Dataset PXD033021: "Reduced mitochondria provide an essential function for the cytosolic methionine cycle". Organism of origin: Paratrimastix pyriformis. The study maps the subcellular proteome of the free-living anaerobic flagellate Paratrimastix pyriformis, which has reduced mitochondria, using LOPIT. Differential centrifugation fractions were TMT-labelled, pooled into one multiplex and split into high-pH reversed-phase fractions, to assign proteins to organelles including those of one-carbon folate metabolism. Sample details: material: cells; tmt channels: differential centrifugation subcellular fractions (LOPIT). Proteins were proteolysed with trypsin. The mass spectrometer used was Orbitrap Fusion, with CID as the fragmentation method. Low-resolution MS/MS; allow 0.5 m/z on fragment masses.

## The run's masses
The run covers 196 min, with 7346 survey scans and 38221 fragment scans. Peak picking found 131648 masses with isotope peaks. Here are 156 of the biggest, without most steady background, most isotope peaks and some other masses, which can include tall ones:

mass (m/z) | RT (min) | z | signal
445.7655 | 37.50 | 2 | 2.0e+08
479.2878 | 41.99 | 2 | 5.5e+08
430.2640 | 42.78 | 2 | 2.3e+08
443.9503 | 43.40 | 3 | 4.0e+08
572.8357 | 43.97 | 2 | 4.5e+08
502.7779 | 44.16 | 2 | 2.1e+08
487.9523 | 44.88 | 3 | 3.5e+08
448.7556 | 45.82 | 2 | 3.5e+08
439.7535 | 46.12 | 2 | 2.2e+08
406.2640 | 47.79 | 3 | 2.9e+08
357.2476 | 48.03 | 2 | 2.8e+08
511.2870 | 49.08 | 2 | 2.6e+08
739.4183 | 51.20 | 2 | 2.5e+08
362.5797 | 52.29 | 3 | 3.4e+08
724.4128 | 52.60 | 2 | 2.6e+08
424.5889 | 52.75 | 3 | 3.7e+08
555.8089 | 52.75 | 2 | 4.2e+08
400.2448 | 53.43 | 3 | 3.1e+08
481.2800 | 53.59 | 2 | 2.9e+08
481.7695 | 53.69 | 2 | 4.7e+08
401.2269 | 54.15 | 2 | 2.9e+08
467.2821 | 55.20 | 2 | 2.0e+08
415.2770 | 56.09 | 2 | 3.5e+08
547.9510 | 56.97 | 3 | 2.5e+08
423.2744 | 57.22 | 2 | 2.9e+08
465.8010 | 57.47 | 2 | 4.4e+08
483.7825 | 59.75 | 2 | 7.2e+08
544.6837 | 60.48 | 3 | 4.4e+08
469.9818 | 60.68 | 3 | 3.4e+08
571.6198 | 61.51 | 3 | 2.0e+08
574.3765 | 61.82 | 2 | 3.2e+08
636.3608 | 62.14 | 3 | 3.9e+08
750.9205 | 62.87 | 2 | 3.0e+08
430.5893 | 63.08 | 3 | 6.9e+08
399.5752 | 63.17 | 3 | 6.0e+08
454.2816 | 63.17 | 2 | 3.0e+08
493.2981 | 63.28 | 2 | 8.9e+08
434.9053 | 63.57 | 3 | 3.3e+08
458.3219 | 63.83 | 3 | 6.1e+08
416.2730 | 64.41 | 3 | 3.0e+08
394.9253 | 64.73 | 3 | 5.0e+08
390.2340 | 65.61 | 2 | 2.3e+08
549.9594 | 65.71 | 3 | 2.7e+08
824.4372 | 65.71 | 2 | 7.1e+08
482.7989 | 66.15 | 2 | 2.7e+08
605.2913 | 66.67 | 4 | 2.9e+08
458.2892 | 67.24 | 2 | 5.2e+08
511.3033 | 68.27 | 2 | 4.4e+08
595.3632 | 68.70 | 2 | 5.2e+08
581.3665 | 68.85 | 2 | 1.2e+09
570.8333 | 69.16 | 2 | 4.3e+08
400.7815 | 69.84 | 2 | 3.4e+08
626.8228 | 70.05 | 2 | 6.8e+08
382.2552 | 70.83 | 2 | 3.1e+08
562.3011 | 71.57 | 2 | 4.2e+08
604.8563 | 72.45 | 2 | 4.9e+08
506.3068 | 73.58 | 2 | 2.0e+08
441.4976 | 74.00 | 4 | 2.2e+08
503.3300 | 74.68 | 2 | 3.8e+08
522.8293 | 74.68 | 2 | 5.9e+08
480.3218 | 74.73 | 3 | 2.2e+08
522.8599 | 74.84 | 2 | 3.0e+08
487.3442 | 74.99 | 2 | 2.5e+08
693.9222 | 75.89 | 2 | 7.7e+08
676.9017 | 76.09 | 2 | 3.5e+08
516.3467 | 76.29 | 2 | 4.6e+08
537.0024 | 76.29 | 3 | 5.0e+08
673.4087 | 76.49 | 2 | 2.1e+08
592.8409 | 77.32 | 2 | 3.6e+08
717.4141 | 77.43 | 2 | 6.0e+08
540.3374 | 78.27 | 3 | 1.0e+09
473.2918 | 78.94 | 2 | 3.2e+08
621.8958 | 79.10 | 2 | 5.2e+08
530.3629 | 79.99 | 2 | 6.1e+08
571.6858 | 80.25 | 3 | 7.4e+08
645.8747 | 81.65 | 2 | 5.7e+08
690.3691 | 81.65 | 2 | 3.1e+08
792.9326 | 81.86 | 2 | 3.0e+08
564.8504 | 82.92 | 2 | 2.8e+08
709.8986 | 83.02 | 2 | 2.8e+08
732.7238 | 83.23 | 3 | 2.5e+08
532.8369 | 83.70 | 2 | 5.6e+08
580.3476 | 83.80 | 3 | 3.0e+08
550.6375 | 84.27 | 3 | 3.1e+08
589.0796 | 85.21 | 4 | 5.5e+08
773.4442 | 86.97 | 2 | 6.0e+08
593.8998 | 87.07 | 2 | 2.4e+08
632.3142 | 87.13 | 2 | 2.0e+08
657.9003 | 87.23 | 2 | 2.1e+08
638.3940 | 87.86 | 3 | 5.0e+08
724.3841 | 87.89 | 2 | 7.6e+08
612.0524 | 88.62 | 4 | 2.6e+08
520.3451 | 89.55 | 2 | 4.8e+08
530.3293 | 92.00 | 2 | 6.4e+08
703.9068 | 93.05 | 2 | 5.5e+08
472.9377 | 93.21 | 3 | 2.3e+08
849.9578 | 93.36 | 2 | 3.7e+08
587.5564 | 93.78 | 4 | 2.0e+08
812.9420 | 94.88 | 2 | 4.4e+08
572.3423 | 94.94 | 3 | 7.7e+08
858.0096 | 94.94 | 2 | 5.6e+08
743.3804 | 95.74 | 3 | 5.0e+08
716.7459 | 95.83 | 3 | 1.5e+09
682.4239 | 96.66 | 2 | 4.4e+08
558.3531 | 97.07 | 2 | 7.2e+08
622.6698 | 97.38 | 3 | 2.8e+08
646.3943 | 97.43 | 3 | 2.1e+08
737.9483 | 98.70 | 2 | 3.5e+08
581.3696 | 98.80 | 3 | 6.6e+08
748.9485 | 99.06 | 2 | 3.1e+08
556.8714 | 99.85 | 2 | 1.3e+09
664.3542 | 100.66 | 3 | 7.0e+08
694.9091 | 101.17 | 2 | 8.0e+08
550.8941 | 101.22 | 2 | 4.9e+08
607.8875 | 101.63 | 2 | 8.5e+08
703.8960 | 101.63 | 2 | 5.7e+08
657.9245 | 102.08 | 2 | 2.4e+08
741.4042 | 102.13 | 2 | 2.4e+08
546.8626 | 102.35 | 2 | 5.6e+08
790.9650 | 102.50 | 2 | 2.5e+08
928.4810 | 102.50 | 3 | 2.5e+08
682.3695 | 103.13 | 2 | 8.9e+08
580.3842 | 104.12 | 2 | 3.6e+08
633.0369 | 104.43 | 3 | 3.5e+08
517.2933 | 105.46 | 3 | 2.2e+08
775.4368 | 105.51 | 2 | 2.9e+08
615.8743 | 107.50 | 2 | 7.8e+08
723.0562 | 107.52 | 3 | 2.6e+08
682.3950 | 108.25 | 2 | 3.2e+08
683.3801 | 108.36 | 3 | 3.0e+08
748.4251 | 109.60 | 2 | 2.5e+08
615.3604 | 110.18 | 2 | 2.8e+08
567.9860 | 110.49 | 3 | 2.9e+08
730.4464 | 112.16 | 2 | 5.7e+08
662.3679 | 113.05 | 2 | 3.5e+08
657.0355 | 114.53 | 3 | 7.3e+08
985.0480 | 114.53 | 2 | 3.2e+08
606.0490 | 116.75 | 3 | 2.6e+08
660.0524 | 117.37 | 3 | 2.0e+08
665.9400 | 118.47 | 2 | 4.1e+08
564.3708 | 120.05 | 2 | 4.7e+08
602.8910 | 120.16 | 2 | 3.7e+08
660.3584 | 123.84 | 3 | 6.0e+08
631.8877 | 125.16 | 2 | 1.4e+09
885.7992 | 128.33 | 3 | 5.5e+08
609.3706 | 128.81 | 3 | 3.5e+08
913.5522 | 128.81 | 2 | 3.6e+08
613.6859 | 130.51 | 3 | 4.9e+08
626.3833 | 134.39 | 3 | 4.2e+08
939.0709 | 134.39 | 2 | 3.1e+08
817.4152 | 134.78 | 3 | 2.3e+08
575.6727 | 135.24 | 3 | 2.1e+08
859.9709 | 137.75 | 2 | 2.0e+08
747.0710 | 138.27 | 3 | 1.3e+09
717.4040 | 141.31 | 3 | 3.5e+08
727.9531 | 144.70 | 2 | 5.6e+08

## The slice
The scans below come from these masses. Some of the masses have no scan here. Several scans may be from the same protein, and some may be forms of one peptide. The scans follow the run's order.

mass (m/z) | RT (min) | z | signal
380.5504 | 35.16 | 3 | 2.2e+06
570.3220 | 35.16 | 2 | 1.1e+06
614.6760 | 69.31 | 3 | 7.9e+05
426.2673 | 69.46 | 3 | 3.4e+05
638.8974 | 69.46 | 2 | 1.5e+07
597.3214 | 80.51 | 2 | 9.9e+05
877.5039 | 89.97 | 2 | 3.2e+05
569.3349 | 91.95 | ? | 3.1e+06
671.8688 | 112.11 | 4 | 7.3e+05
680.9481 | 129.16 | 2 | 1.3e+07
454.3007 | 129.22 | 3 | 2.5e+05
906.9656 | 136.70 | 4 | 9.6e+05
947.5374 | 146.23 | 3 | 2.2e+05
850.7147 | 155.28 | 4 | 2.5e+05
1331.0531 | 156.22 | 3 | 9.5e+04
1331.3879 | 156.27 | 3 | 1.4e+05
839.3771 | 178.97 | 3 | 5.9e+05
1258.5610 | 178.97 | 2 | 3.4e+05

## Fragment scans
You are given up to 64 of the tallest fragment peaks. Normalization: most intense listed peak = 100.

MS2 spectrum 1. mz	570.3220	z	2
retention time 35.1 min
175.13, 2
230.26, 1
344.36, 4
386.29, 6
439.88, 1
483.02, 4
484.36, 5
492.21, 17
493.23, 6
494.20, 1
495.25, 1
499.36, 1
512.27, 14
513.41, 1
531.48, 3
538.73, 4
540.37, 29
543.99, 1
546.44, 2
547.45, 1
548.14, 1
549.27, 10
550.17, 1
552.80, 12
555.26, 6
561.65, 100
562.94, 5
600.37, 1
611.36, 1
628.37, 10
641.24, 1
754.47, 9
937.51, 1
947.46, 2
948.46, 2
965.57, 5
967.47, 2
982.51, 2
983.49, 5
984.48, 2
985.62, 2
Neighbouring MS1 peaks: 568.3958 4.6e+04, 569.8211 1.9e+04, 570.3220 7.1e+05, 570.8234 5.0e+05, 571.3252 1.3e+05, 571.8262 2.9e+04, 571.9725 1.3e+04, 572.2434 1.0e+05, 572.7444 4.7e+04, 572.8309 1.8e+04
Top candidate: (tmt)-RLESYSR (0.98)
From: RNA cytidine acetyltransferase (PAPYR_795, A0ABQ8UV75)
Identified fragments: {"175.13": "y1", "386.29": "b1", "512.27": "y4", "513.41": "y4 13C", "561.65": "precursor-H2O^2", "611.36": "b3-NH3", "628.37": "b3", "754.47": "y6", "947.46": "b6-H2O", "965.57": "b6"}

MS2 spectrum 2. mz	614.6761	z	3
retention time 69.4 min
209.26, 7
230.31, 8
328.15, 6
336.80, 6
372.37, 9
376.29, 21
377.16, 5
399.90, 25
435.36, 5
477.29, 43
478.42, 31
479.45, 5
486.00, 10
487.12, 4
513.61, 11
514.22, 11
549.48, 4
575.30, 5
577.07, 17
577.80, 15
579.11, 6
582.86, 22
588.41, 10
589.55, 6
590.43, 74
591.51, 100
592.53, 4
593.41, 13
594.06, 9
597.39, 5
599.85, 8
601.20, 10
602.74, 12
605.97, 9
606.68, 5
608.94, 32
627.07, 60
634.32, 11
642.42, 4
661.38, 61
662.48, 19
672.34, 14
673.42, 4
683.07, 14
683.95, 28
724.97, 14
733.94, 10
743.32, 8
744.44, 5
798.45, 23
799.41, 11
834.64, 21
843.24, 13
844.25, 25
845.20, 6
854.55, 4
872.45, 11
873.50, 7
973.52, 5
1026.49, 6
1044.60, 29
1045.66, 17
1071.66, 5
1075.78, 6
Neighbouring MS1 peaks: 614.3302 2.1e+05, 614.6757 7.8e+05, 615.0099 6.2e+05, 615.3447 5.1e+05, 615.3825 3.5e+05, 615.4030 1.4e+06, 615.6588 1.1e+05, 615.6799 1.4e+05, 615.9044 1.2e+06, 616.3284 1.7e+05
Top candidate: (tmt)-N(deam)GGAAAAETAHALTK(tmt) (0.90)
From: RNA cytidine acetyltransferase (PAPYR_795, A0ABQ8UV75)
Identified fragments: {"372.37": "b7^2", "376.29": "y1", "377.16": "y1 13C", "399.90": "y5^2", "435.36": "y6^2", "477.29": "y2", "486.00": "y7^2", "590.43": "y3", "591.51": "b11^2", "601.20": "b5", "608.94": "precursor-H2O^3", "627.07": "b12^2", "661.38": "y4", "662.48": "y4 13C", "672.34": "b6", "673.42": "b6 13C", "724.97": "b14-H2O^2", "733.94": "b14^2", "743.32": "b7", "744.44": "b7 13C", "798.45": "y5", "799.41": "y5 13C", "872.45": "b8", "873.50": "b8 13C", "973.52": "b9", "1026.49": "b10-H2O", "1044.60": "b10", "1045.66": "b10 13C"}

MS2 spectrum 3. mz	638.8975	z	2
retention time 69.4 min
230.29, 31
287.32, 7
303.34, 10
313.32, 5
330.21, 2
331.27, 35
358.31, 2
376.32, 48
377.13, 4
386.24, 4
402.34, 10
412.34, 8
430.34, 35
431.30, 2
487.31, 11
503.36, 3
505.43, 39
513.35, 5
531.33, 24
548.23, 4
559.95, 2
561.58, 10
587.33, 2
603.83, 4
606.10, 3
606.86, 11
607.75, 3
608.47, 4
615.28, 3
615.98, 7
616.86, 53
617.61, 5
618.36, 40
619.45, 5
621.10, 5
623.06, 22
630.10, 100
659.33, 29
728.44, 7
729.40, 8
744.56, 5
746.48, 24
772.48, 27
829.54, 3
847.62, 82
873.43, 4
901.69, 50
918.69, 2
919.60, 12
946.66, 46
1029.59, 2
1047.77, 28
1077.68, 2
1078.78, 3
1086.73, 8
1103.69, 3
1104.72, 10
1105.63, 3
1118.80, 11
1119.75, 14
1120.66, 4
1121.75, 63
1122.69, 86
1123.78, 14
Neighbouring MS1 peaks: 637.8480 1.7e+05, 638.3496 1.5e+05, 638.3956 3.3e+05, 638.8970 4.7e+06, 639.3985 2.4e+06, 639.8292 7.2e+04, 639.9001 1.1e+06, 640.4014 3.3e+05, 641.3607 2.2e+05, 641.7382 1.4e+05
Top candidate: (tmt)-TVTQLEK(tmt) (0.99)
From: RNA cytidine acetyltransferase (PAPYR_795, A0ABQ8UV75)
Identified fragments: {"303.34": "a1", "331.27": "b1", "358.31": "y1-H2O", "376.32": "y1", "377.13": "y1 13C", "402.34": "a2", "412.34": "b2-H2O", "430.34": "b2", "431.30": "b2 13C", "487.31": "y2-H2O", "503.36": "a3", "505.43": "y2", "513.35": "b3-H2O", "531.33": "b3", "618.36": "y3", "619.45": "y3 13C", "630.10": "precursor-H2O^2", "659.33": "b4", "728.44": "y4-H2O", "729.40": "y4-NH3", "744.56": "a5", "746.48": "y4", "772.48": "b5", "829.54": "y5-H2O", "847.62": "y5", "901.69": "b6", "946.66": "y6"}

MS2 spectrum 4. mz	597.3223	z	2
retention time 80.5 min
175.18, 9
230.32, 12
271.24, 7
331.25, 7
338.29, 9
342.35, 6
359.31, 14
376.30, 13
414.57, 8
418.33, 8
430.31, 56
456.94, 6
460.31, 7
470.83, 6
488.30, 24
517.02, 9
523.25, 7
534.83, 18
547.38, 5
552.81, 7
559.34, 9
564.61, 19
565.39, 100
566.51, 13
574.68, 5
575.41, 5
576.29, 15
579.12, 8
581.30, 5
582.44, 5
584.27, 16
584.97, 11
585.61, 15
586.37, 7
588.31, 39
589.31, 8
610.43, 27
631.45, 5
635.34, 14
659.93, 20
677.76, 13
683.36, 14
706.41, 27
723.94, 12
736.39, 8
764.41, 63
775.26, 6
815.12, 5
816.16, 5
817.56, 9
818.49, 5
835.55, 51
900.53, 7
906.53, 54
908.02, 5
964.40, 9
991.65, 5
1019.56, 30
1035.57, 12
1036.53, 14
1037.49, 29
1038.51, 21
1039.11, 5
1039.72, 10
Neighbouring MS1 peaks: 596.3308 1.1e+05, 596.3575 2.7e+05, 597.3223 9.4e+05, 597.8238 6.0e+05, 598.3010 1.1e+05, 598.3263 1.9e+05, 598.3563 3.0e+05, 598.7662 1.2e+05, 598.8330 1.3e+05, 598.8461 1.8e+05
Top candidate: (tmt)-EEFEAALR (0.99)
From: RING-type domain-containing protein (PAPYR_5944, A0ABQ8UKZ6)
Identified fragments: {"175.18": "y1", "331.25": "a1", "342.35": "y3-NH3", "359.31": "y3 or b1", "418.33": "y7^2", "430.31": "y4", "460.31": "a2", "488.30": "b2", "559.34": "y5", "588.31": "precursor-H2O^2", "635.34": "b3", "706.41": "y6", "736.39": "a4", "764.41": "b4", "817.56": "y7-H2O or b5-H2O", "835.55": "y7", "906.53": "b6", "991.65": "a7", "1019.56": "b7"}

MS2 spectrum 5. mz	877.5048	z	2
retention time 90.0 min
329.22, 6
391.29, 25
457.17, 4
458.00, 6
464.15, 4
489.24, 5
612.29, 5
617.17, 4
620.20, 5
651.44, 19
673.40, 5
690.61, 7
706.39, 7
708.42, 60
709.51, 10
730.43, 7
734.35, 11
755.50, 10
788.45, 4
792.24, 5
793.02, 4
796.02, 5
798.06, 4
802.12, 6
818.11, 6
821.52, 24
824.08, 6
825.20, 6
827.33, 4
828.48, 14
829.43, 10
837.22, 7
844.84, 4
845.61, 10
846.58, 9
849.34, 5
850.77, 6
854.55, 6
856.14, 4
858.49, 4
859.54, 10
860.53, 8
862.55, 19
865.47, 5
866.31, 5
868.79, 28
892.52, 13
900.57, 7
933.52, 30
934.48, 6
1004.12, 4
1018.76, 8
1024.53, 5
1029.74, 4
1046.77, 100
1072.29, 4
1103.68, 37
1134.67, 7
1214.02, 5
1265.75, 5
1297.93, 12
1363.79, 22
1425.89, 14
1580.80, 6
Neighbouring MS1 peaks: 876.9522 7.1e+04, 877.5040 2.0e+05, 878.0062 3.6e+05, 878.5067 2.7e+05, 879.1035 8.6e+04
Top candidate: none found

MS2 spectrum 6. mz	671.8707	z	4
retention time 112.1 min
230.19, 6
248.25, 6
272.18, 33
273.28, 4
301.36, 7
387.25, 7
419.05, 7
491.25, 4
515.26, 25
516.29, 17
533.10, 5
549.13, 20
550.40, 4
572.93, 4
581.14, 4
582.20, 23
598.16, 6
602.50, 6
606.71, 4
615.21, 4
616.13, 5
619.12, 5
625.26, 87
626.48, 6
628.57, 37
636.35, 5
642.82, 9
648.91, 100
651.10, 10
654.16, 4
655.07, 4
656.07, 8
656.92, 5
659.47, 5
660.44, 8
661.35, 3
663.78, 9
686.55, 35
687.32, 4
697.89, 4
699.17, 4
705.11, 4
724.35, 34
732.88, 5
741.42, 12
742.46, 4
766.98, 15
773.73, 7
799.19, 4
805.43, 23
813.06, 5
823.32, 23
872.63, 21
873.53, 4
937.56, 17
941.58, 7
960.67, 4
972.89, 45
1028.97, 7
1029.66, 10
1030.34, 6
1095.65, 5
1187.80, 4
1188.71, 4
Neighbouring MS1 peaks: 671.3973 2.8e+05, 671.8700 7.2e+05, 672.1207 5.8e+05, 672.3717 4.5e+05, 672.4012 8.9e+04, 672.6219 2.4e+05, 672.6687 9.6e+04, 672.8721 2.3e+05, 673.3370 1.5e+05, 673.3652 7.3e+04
Top candidate: (tmt)-TALHLAVEGGHTEVVEALLQDPR (0.99)
From: 2-phosphoglycerate kinase (PAPYR_7519, A0ABQ8UCX0)
Identified fragments: {"272.18": "y2", "387.25": "y3", "515.26": "y4", "549.13": "b14^3", "582.20": "b15^3", "625.26": "b16^3", "628.57": "y5", "648.91": "b17^3", "686.55": "b18^3", "724.35": "y20^3 or b19^3", "741.42": "y6", "742.46": "y6 13C", "766.98": "b20^3", "805.43": "b21^3", "823.32": "b14^2", "872.63": "b15^2", "941.58": "y8", "960.67": "y18^2", "972.89": "b17^2", "1028.97": "b18^2"}

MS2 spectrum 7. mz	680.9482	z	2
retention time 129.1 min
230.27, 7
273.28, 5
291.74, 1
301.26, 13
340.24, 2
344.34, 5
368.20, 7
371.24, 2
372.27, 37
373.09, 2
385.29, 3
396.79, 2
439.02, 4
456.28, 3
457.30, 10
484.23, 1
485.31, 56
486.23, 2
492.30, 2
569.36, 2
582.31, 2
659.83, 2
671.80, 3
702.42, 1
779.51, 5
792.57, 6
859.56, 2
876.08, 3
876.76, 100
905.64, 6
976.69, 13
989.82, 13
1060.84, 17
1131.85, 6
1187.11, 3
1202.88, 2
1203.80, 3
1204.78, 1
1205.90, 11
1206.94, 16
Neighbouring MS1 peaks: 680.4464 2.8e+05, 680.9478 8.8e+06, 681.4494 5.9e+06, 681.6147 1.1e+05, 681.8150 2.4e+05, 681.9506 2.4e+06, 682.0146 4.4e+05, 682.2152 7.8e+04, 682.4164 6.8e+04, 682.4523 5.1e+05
Top candidate: (tmt)-AALPPLLAPLR (0.99)
From: RNA cytidine acetyltransferase (PAPYR_795, A0ABQ8UV75)
Identified fragments: {"273.28": "a1", "301.26": "b1", "344.34": "a2", "368.20": "y3-NH3", "372.27": "b2", "373.09": "b2 13C", "385.29": "y3", "439.02": "y8^2", "456.28": "y4", "457.30": "a3", "485.31": "b3", "486.23": "b3 13C", "779.51": "y7", "792.57": "b6", "859.56": "y8-NH3", "876.76": "y8", "905.64": "b7", "976.69": "b8", "989.82": "y9", "1060.84": "y10"}

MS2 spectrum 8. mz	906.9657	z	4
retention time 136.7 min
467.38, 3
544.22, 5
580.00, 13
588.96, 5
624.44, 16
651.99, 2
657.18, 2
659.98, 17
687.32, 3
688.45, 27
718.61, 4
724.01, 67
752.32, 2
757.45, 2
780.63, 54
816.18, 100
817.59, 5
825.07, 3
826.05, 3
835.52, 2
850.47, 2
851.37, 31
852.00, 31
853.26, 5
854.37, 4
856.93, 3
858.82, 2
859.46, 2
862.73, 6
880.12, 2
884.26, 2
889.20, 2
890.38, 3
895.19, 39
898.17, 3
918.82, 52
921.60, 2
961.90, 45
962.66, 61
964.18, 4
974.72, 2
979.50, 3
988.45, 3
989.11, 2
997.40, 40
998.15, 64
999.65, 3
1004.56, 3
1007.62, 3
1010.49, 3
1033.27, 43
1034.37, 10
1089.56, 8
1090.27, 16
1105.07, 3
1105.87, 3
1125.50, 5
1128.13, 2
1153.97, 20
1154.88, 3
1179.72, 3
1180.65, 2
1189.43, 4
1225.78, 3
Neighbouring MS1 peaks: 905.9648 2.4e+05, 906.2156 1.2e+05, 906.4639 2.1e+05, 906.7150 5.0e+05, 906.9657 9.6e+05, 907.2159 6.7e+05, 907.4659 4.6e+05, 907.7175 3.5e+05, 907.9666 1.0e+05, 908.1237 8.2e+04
Top candidate: (tmt)-LFDEQAATAAAGALAASPATMGGAAGDIHTEAIAPR with an M+1 precursor (0.99)
From: RNA cytidine acetyltransferase (PAPYR_795, A0ABQ8UV75)
Identified fragments: {"624.44": "b10^2", "659.98": "b11^2 or y21-NH3^3", "688.45": "b12^2", "724.01": "b13^2", "757.45": "y7", "780.63": "b14^2", "918.82": "y19^2", "961.90": "y20^2", "997.40": "y21^2", "1004.56": "b7", "1007.62": "y9", "1033.27": "y22^2", "1089.56": "y23^2", "1153.97": "y25^2", "1179.72": "y11", "1180.65": "y11 13C"}

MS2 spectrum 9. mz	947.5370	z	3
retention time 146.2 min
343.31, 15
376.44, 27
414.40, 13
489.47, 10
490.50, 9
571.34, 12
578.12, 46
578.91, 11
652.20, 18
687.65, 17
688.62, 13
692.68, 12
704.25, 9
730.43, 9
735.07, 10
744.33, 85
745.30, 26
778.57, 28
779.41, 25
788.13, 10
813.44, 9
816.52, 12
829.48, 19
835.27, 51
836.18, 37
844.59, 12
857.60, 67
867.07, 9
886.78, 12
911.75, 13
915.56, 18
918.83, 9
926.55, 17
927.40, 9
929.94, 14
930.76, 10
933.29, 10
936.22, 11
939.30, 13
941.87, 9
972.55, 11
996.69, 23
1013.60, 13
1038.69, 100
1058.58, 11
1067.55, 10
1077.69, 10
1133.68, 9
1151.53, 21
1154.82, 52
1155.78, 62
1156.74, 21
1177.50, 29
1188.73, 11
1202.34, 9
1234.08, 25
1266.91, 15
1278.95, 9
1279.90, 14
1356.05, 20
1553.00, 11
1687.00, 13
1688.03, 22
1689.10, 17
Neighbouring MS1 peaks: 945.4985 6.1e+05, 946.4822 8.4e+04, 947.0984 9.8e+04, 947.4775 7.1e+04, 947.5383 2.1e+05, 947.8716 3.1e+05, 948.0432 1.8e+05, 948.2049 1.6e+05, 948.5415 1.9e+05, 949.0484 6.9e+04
Top candidate: (tmt)-EVIQC(cam)LSEGQLSLPQLQQAIK(tmt) (0.90)
From: Chaperone protein ClpB1 (PAPYR_1790, A0ABQ8URC0)
Identified fragments: {"376.44": "y1", "489.47": "y2", "571.34": "b3", "578.12": "y8^2", "687.65": "b10^2", "744.33": "b11^2", "778.57": "b12-H2O^2", "816.52": "y5", "835.27": "b13-H2O^2", "941.87": "precursor-H2O^3", "972.55": "b6", "1154.82": "y8", "1188.73": "b8", "1687.00": "b13"}

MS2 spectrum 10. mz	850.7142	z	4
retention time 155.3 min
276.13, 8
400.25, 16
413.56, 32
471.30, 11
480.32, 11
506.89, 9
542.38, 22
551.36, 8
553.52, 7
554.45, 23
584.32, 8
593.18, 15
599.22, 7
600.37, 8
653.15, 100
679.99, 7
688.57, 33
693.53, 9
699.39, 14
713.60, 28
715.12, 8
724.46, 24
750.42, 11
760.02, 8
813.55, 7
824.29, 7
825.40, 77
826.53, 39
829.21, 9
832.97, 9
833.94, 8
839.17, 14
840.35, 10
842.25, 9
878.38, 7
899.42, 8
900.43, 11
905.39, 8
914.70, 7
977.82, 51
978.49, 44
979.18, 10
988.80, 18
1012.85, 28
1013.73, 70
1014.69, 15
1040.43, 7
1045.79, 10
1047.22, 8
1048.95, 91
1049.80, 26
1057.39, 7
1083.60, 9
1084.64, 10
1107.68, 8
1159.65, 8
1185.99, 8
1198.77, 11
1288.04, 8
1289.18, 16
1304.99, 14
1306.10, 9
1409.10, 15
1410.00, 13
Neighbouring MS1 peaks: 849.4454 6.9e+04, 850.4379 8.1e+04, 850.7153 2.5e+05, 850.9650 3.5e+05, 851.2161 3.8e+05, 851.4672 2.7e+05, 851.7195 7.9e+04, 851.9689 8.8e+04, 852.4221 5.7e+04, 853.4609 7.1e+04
Top candidate: (tmt)-TIVEQVIATQIEAEQAAAPTPALPEGAAPAGR (0.90)
From: RNA cytidine acetyltransferase (PAPYR_795, A0ABQ8UV75)
Identified fragments: {"400.25": "y4", "413.56": "y9^2", "471.30": "y5", "542.38": "y6", "599.22": "y7", "653.15": "y14^2", "688.57": "y15^2", "713.60": "b11^2", "715.12": "y16-H2O^2", "750.42": "y17-H2O^2", "813.55": "b13^2", "825.40": "y9", "826.53": "y9 13C", "899.42": "b6", "914.70": "y20-H2O^2", "977.82": "b16^2", "979.18": "y21-H2O^2", "1048.95": "b18^2", "1083.60": "b8", "1304.99": "y14", "1306.10": "y14 13C"}

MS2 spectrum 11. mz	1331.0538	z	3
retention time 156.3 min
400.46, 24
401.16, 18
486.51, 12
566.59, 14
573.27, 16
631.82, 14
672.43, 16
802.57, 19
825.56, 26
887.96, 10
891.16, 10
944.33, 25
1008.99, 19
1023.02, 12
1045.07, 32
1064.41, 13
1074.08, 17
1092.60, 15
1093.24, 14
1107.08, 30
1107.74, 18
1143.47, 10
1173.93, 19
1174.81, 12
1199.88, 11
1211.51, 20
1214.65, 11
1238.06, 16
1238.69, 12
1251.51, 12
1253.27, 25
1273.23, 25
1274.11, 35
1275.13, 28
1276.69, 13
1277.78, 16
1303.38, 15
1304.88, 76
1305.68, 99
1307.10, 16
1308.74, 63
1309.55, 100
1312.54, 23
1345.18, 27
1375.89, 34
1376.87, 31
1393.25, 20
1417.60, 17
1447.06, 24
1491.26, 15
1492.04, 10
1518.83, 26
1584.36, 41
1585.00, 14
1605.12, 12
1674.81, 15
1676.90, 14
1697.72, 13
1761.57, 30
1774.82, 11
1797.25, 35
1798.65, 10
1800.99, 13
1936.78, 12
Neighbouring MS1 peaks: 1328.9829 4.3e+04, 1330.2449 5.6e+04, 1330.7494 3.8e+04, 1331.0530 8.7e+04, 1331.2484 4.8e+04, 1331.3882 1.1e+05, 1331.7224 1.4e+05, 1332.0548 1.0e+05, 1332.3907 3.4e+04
Compared with scan 10, this peptide measures about 591.31 Da heavier. The peaks in common include that scan's y9 and y14. Moved by the same mass, divided by the ion's charge: that scan's b16^2 to 1273.23 (b22^2 here).
Top candidate: (tmt)-VAGHLNTIVEQVIATQIEAEQAAAPTPALPEGAAPAGR (0.90)
From: RNA cytidine acetyltransferase (PAPYR_795, A0ABQ8UV75)
Identified fragments: {"400.46": "b2 or y4", "802.57": "b13^2", "825.56": "y9", "1074.08": "b18^2", "1173.93": "b20^2", "1238.06": "b21^2", "1251.51": "y26^2", "1273.23": "b22^2", "1304.88": "y14", "1308.74": "b23^2", "1375.89": "y15", "1376.87": "y15 13C", "1393.25": "b25^2", "1447.06": "y16", "1584.36": "b29^2"}

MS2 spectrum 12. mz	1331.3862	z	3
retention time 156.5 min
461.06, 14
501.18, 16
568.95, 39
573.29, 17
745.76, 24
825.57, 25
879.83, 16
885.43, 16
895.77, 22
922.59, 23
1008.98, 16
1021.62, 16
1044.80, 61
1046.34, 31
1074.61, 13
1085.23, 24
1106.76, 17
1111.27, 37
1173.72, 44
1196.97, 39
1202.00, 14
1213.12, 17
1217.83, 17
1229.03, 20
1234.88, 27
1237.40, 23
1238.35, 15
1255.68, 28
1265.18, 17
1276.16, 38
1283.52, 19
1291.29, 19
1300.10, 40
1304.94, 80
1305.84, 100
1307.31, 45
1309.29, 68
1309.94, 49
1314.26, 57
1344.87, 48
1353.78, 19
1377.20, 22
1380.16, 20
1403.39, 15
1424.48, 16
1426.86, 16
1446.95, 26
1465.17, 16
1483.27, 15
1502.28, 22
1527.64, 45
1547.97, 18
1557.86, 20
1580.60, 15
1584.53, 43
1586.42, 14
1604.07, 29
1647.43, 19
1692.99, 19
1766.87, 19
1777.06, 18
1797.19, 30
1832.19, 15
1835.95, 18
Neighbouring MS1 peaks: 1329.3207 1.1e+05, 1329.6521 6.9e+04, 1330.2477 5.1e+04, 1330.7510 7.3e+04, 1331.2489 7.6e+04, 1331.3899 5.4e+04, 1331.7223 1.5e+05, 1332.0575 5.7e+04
Relative to scan 11, the neutral mass is about 1.00 Da heavier. The peaks in common include scan 11's b20^2, b29^2, y9, y14 and y16.
Top candidate: (tmt)-VAGHLNTIVEQVIATQIEAEQ(deam)AAAPTPALPEGAAPAGR (0.70) / (tmt)-VAGHLNTIVEQVIATQ(deam)IEAEQAAAPTPALPEGAAPAGR (0.05) / (tmt)-VAGHLNTIVEQVIATQIEAEQAAAPTPALPEGAAPAGR with an M+1 precursor (0.05)
From: RNA cytidine acetyltransferase (PAPYR_795, A0ABQ8UV75)
Identified fragments (first sequence): {"825.57": "y9", "922.59": "b7", "1106.76": "y12", "1173.72": "b20^2", "1304.94": "y14", "1309.29": "b23^2", "1344.87": "b24^2", "1446.95": "y16", "1584.53": "b29^2", "1586.42": "y32^2", "1604.07": "b13", "1797.19": "y36^2 or b34^2"}

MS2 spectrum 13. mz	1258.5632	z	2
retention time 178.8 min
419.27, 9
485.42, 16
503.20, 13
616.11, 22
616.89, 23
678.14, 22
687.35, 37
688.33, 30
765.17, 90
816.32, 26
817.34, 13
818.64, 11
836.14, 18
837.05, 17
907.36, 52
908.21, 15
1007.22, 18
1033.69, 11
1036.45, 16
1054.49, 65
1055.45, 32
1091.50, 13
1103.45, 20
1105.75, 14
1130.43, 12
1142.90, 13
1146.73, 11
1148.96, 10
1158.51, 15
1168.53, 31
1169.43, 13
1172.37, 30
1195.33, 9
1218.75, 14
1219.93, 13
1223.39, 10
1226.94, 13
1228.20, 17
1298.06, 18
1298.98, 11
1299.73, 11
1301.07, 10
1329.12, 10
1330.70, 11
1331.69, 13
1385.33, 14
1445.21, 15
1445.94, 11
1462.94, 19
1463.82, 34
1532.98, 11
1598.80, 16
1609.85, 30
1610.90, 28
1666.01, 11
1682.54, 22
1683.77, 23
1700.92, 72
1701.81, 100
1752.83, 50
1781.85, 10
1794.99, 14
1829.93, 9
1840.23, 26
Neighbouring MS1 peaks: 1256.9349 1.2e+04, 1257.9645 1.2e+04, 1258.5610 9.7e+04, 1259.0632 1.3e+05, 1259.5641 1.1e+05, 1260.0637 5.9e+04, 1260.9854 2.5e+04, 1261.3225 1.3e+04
Top candidate: (ac)-MITDLAEPASDLYFAASSGDEDR (0.99)
From: 2-phosphoglycerate kinase (PAPYR_7519, A0ABQ8UCX0)
Identified fragments: {"419.27": "y3", "503.20": "b4", "616.11": "b5", "678.14": "y6", "687.35": "b6", "765.17": "y7", "816.32": "b7", "817.34": "b7 13C", "836.14": "y8", "907.36": "y9", "908.21": "y9 13C", "1036.45": "y10-H2O", "1054.49": "y10", "1055.45": "y10 13C", "1168.53": "b11-H2O", "1169.43": "b11-H2O 13C", "1172.37": "y22^2", "1299.73": "b12", "1330.70": "y12", "1609.85": "b14", "1610.90": "b14 13C", "1700.92": "y16", "1829.93": "y17"}

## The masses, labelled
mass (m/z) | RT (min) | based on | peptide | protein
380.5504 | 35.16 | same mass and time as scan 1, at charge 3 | (tmt)-RLESYSR | RNA cytidine acetyltransferase (A0ABQ8UV75)
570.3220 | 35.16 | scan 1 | (tmt)-RLESYSR | RNA cytidine acetyltransferase (A0ABQ8UV75)
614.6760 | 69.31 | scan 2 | (tmt)-N(deam)GGAAAAETAHALTK(tmt) | RNA cytidine acetyltransferase (A0ABQ8UV75)
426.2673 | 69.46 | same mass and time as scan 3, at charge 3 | (tmt)-TVTQLEK(tmt) | RNA cytidine acetyltransferase (A0ABQ8UV75)
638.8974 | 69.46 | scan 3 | (tmt)-TVTQLEK(tmt) | RNA cytidine acetyltransferase (A0ABQ8UV75)
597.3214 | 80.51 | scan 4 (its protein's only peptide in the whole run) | (tmt)-EEFEAALR | RING-type domain-containing protein (A0ABQ8UKZ6) (rests on one peptide)
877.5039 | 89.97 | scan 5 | unknown | -
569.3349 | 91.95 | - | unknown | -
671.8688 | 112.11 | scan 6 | (tmt)-TALHLAVEGGHTEVVEALLQDPR | 2-phosphoglycerate kinase (A0ABQ8UCX0)
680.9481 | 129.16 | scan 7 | (tmt)-AALPPLLAPLR | RNA cytidine acetyltransferase (A0ABQ8UV75)
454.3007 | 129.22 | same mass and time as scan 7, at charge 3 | (tmt)-AALPPLLAPLR | RNA cytidine acetyltransferase (A0ABQ8UV75)
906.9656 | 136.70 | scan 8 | (tmt)-LFDEQAATAAAGALAASPATMGGAAGDIHTEAIAPR with an M+1 precursor | RNA cytidine acetyltransferase (A0ABQ8UV75)
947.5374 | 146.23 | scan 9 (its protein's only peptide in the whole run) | (tmt)-EVIQC(cam)LSEGQLSLPQLQQAIK(tmt) | Chaperone protein ClpB1 (A0ABQ8URC0) (rests on one peptide)
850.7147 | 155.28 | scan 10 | (tmt)-TIVEQVIATQIEAEQAAAPTPALPEGAAPAGR | RNA cytidine acetyltransferase (A0ABQ8UV75)
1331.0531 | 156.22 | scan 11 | (tmt)-VAGHLNTIVEQVIATQIEAEQAAAPTPALPEGAAPAGR | RNA cytidine acetyltransferase (A0ABQ8UV75)
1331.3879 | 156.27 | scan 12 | (tmt)-VAGHLNTIVEQVIATQIEAEQ(deam)AAAPTPALPEGAAPAGR (modification uncertain) | RNA cytidine acetyltransferase (A0ABQ8UV75)
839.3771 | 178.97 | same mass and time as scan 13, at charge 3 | (ac)-MITDLAEPASDLYFAASSGDEDR | 2-phosphoglycerate kinase (A0ABQ8UCX0)
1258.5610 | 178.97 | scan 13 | (ac)-MITDLAEPASDLYFAASSGDEDR | 2-phosphoglycerate kinase (A0ABQ8UCX0)

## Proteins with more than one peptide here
- Scans 1, 2, 3, 7, 8, 10, 11 and 12: 7 peptides of RNA cytidine acetyltransferase (PAPYR_795, A0ABQ8UV75). These scans cover residues 19-65, 172-186, 200-206, 251-257 and 277-314 of its 445 residues.
- Scans 6 and 13: 2 peptides of 2-phosphoglycerate kinase (PAPYR_7519, A0ABQ8UCX0). These scans cover residues 1-23 and 118-140 of its 1113 residues.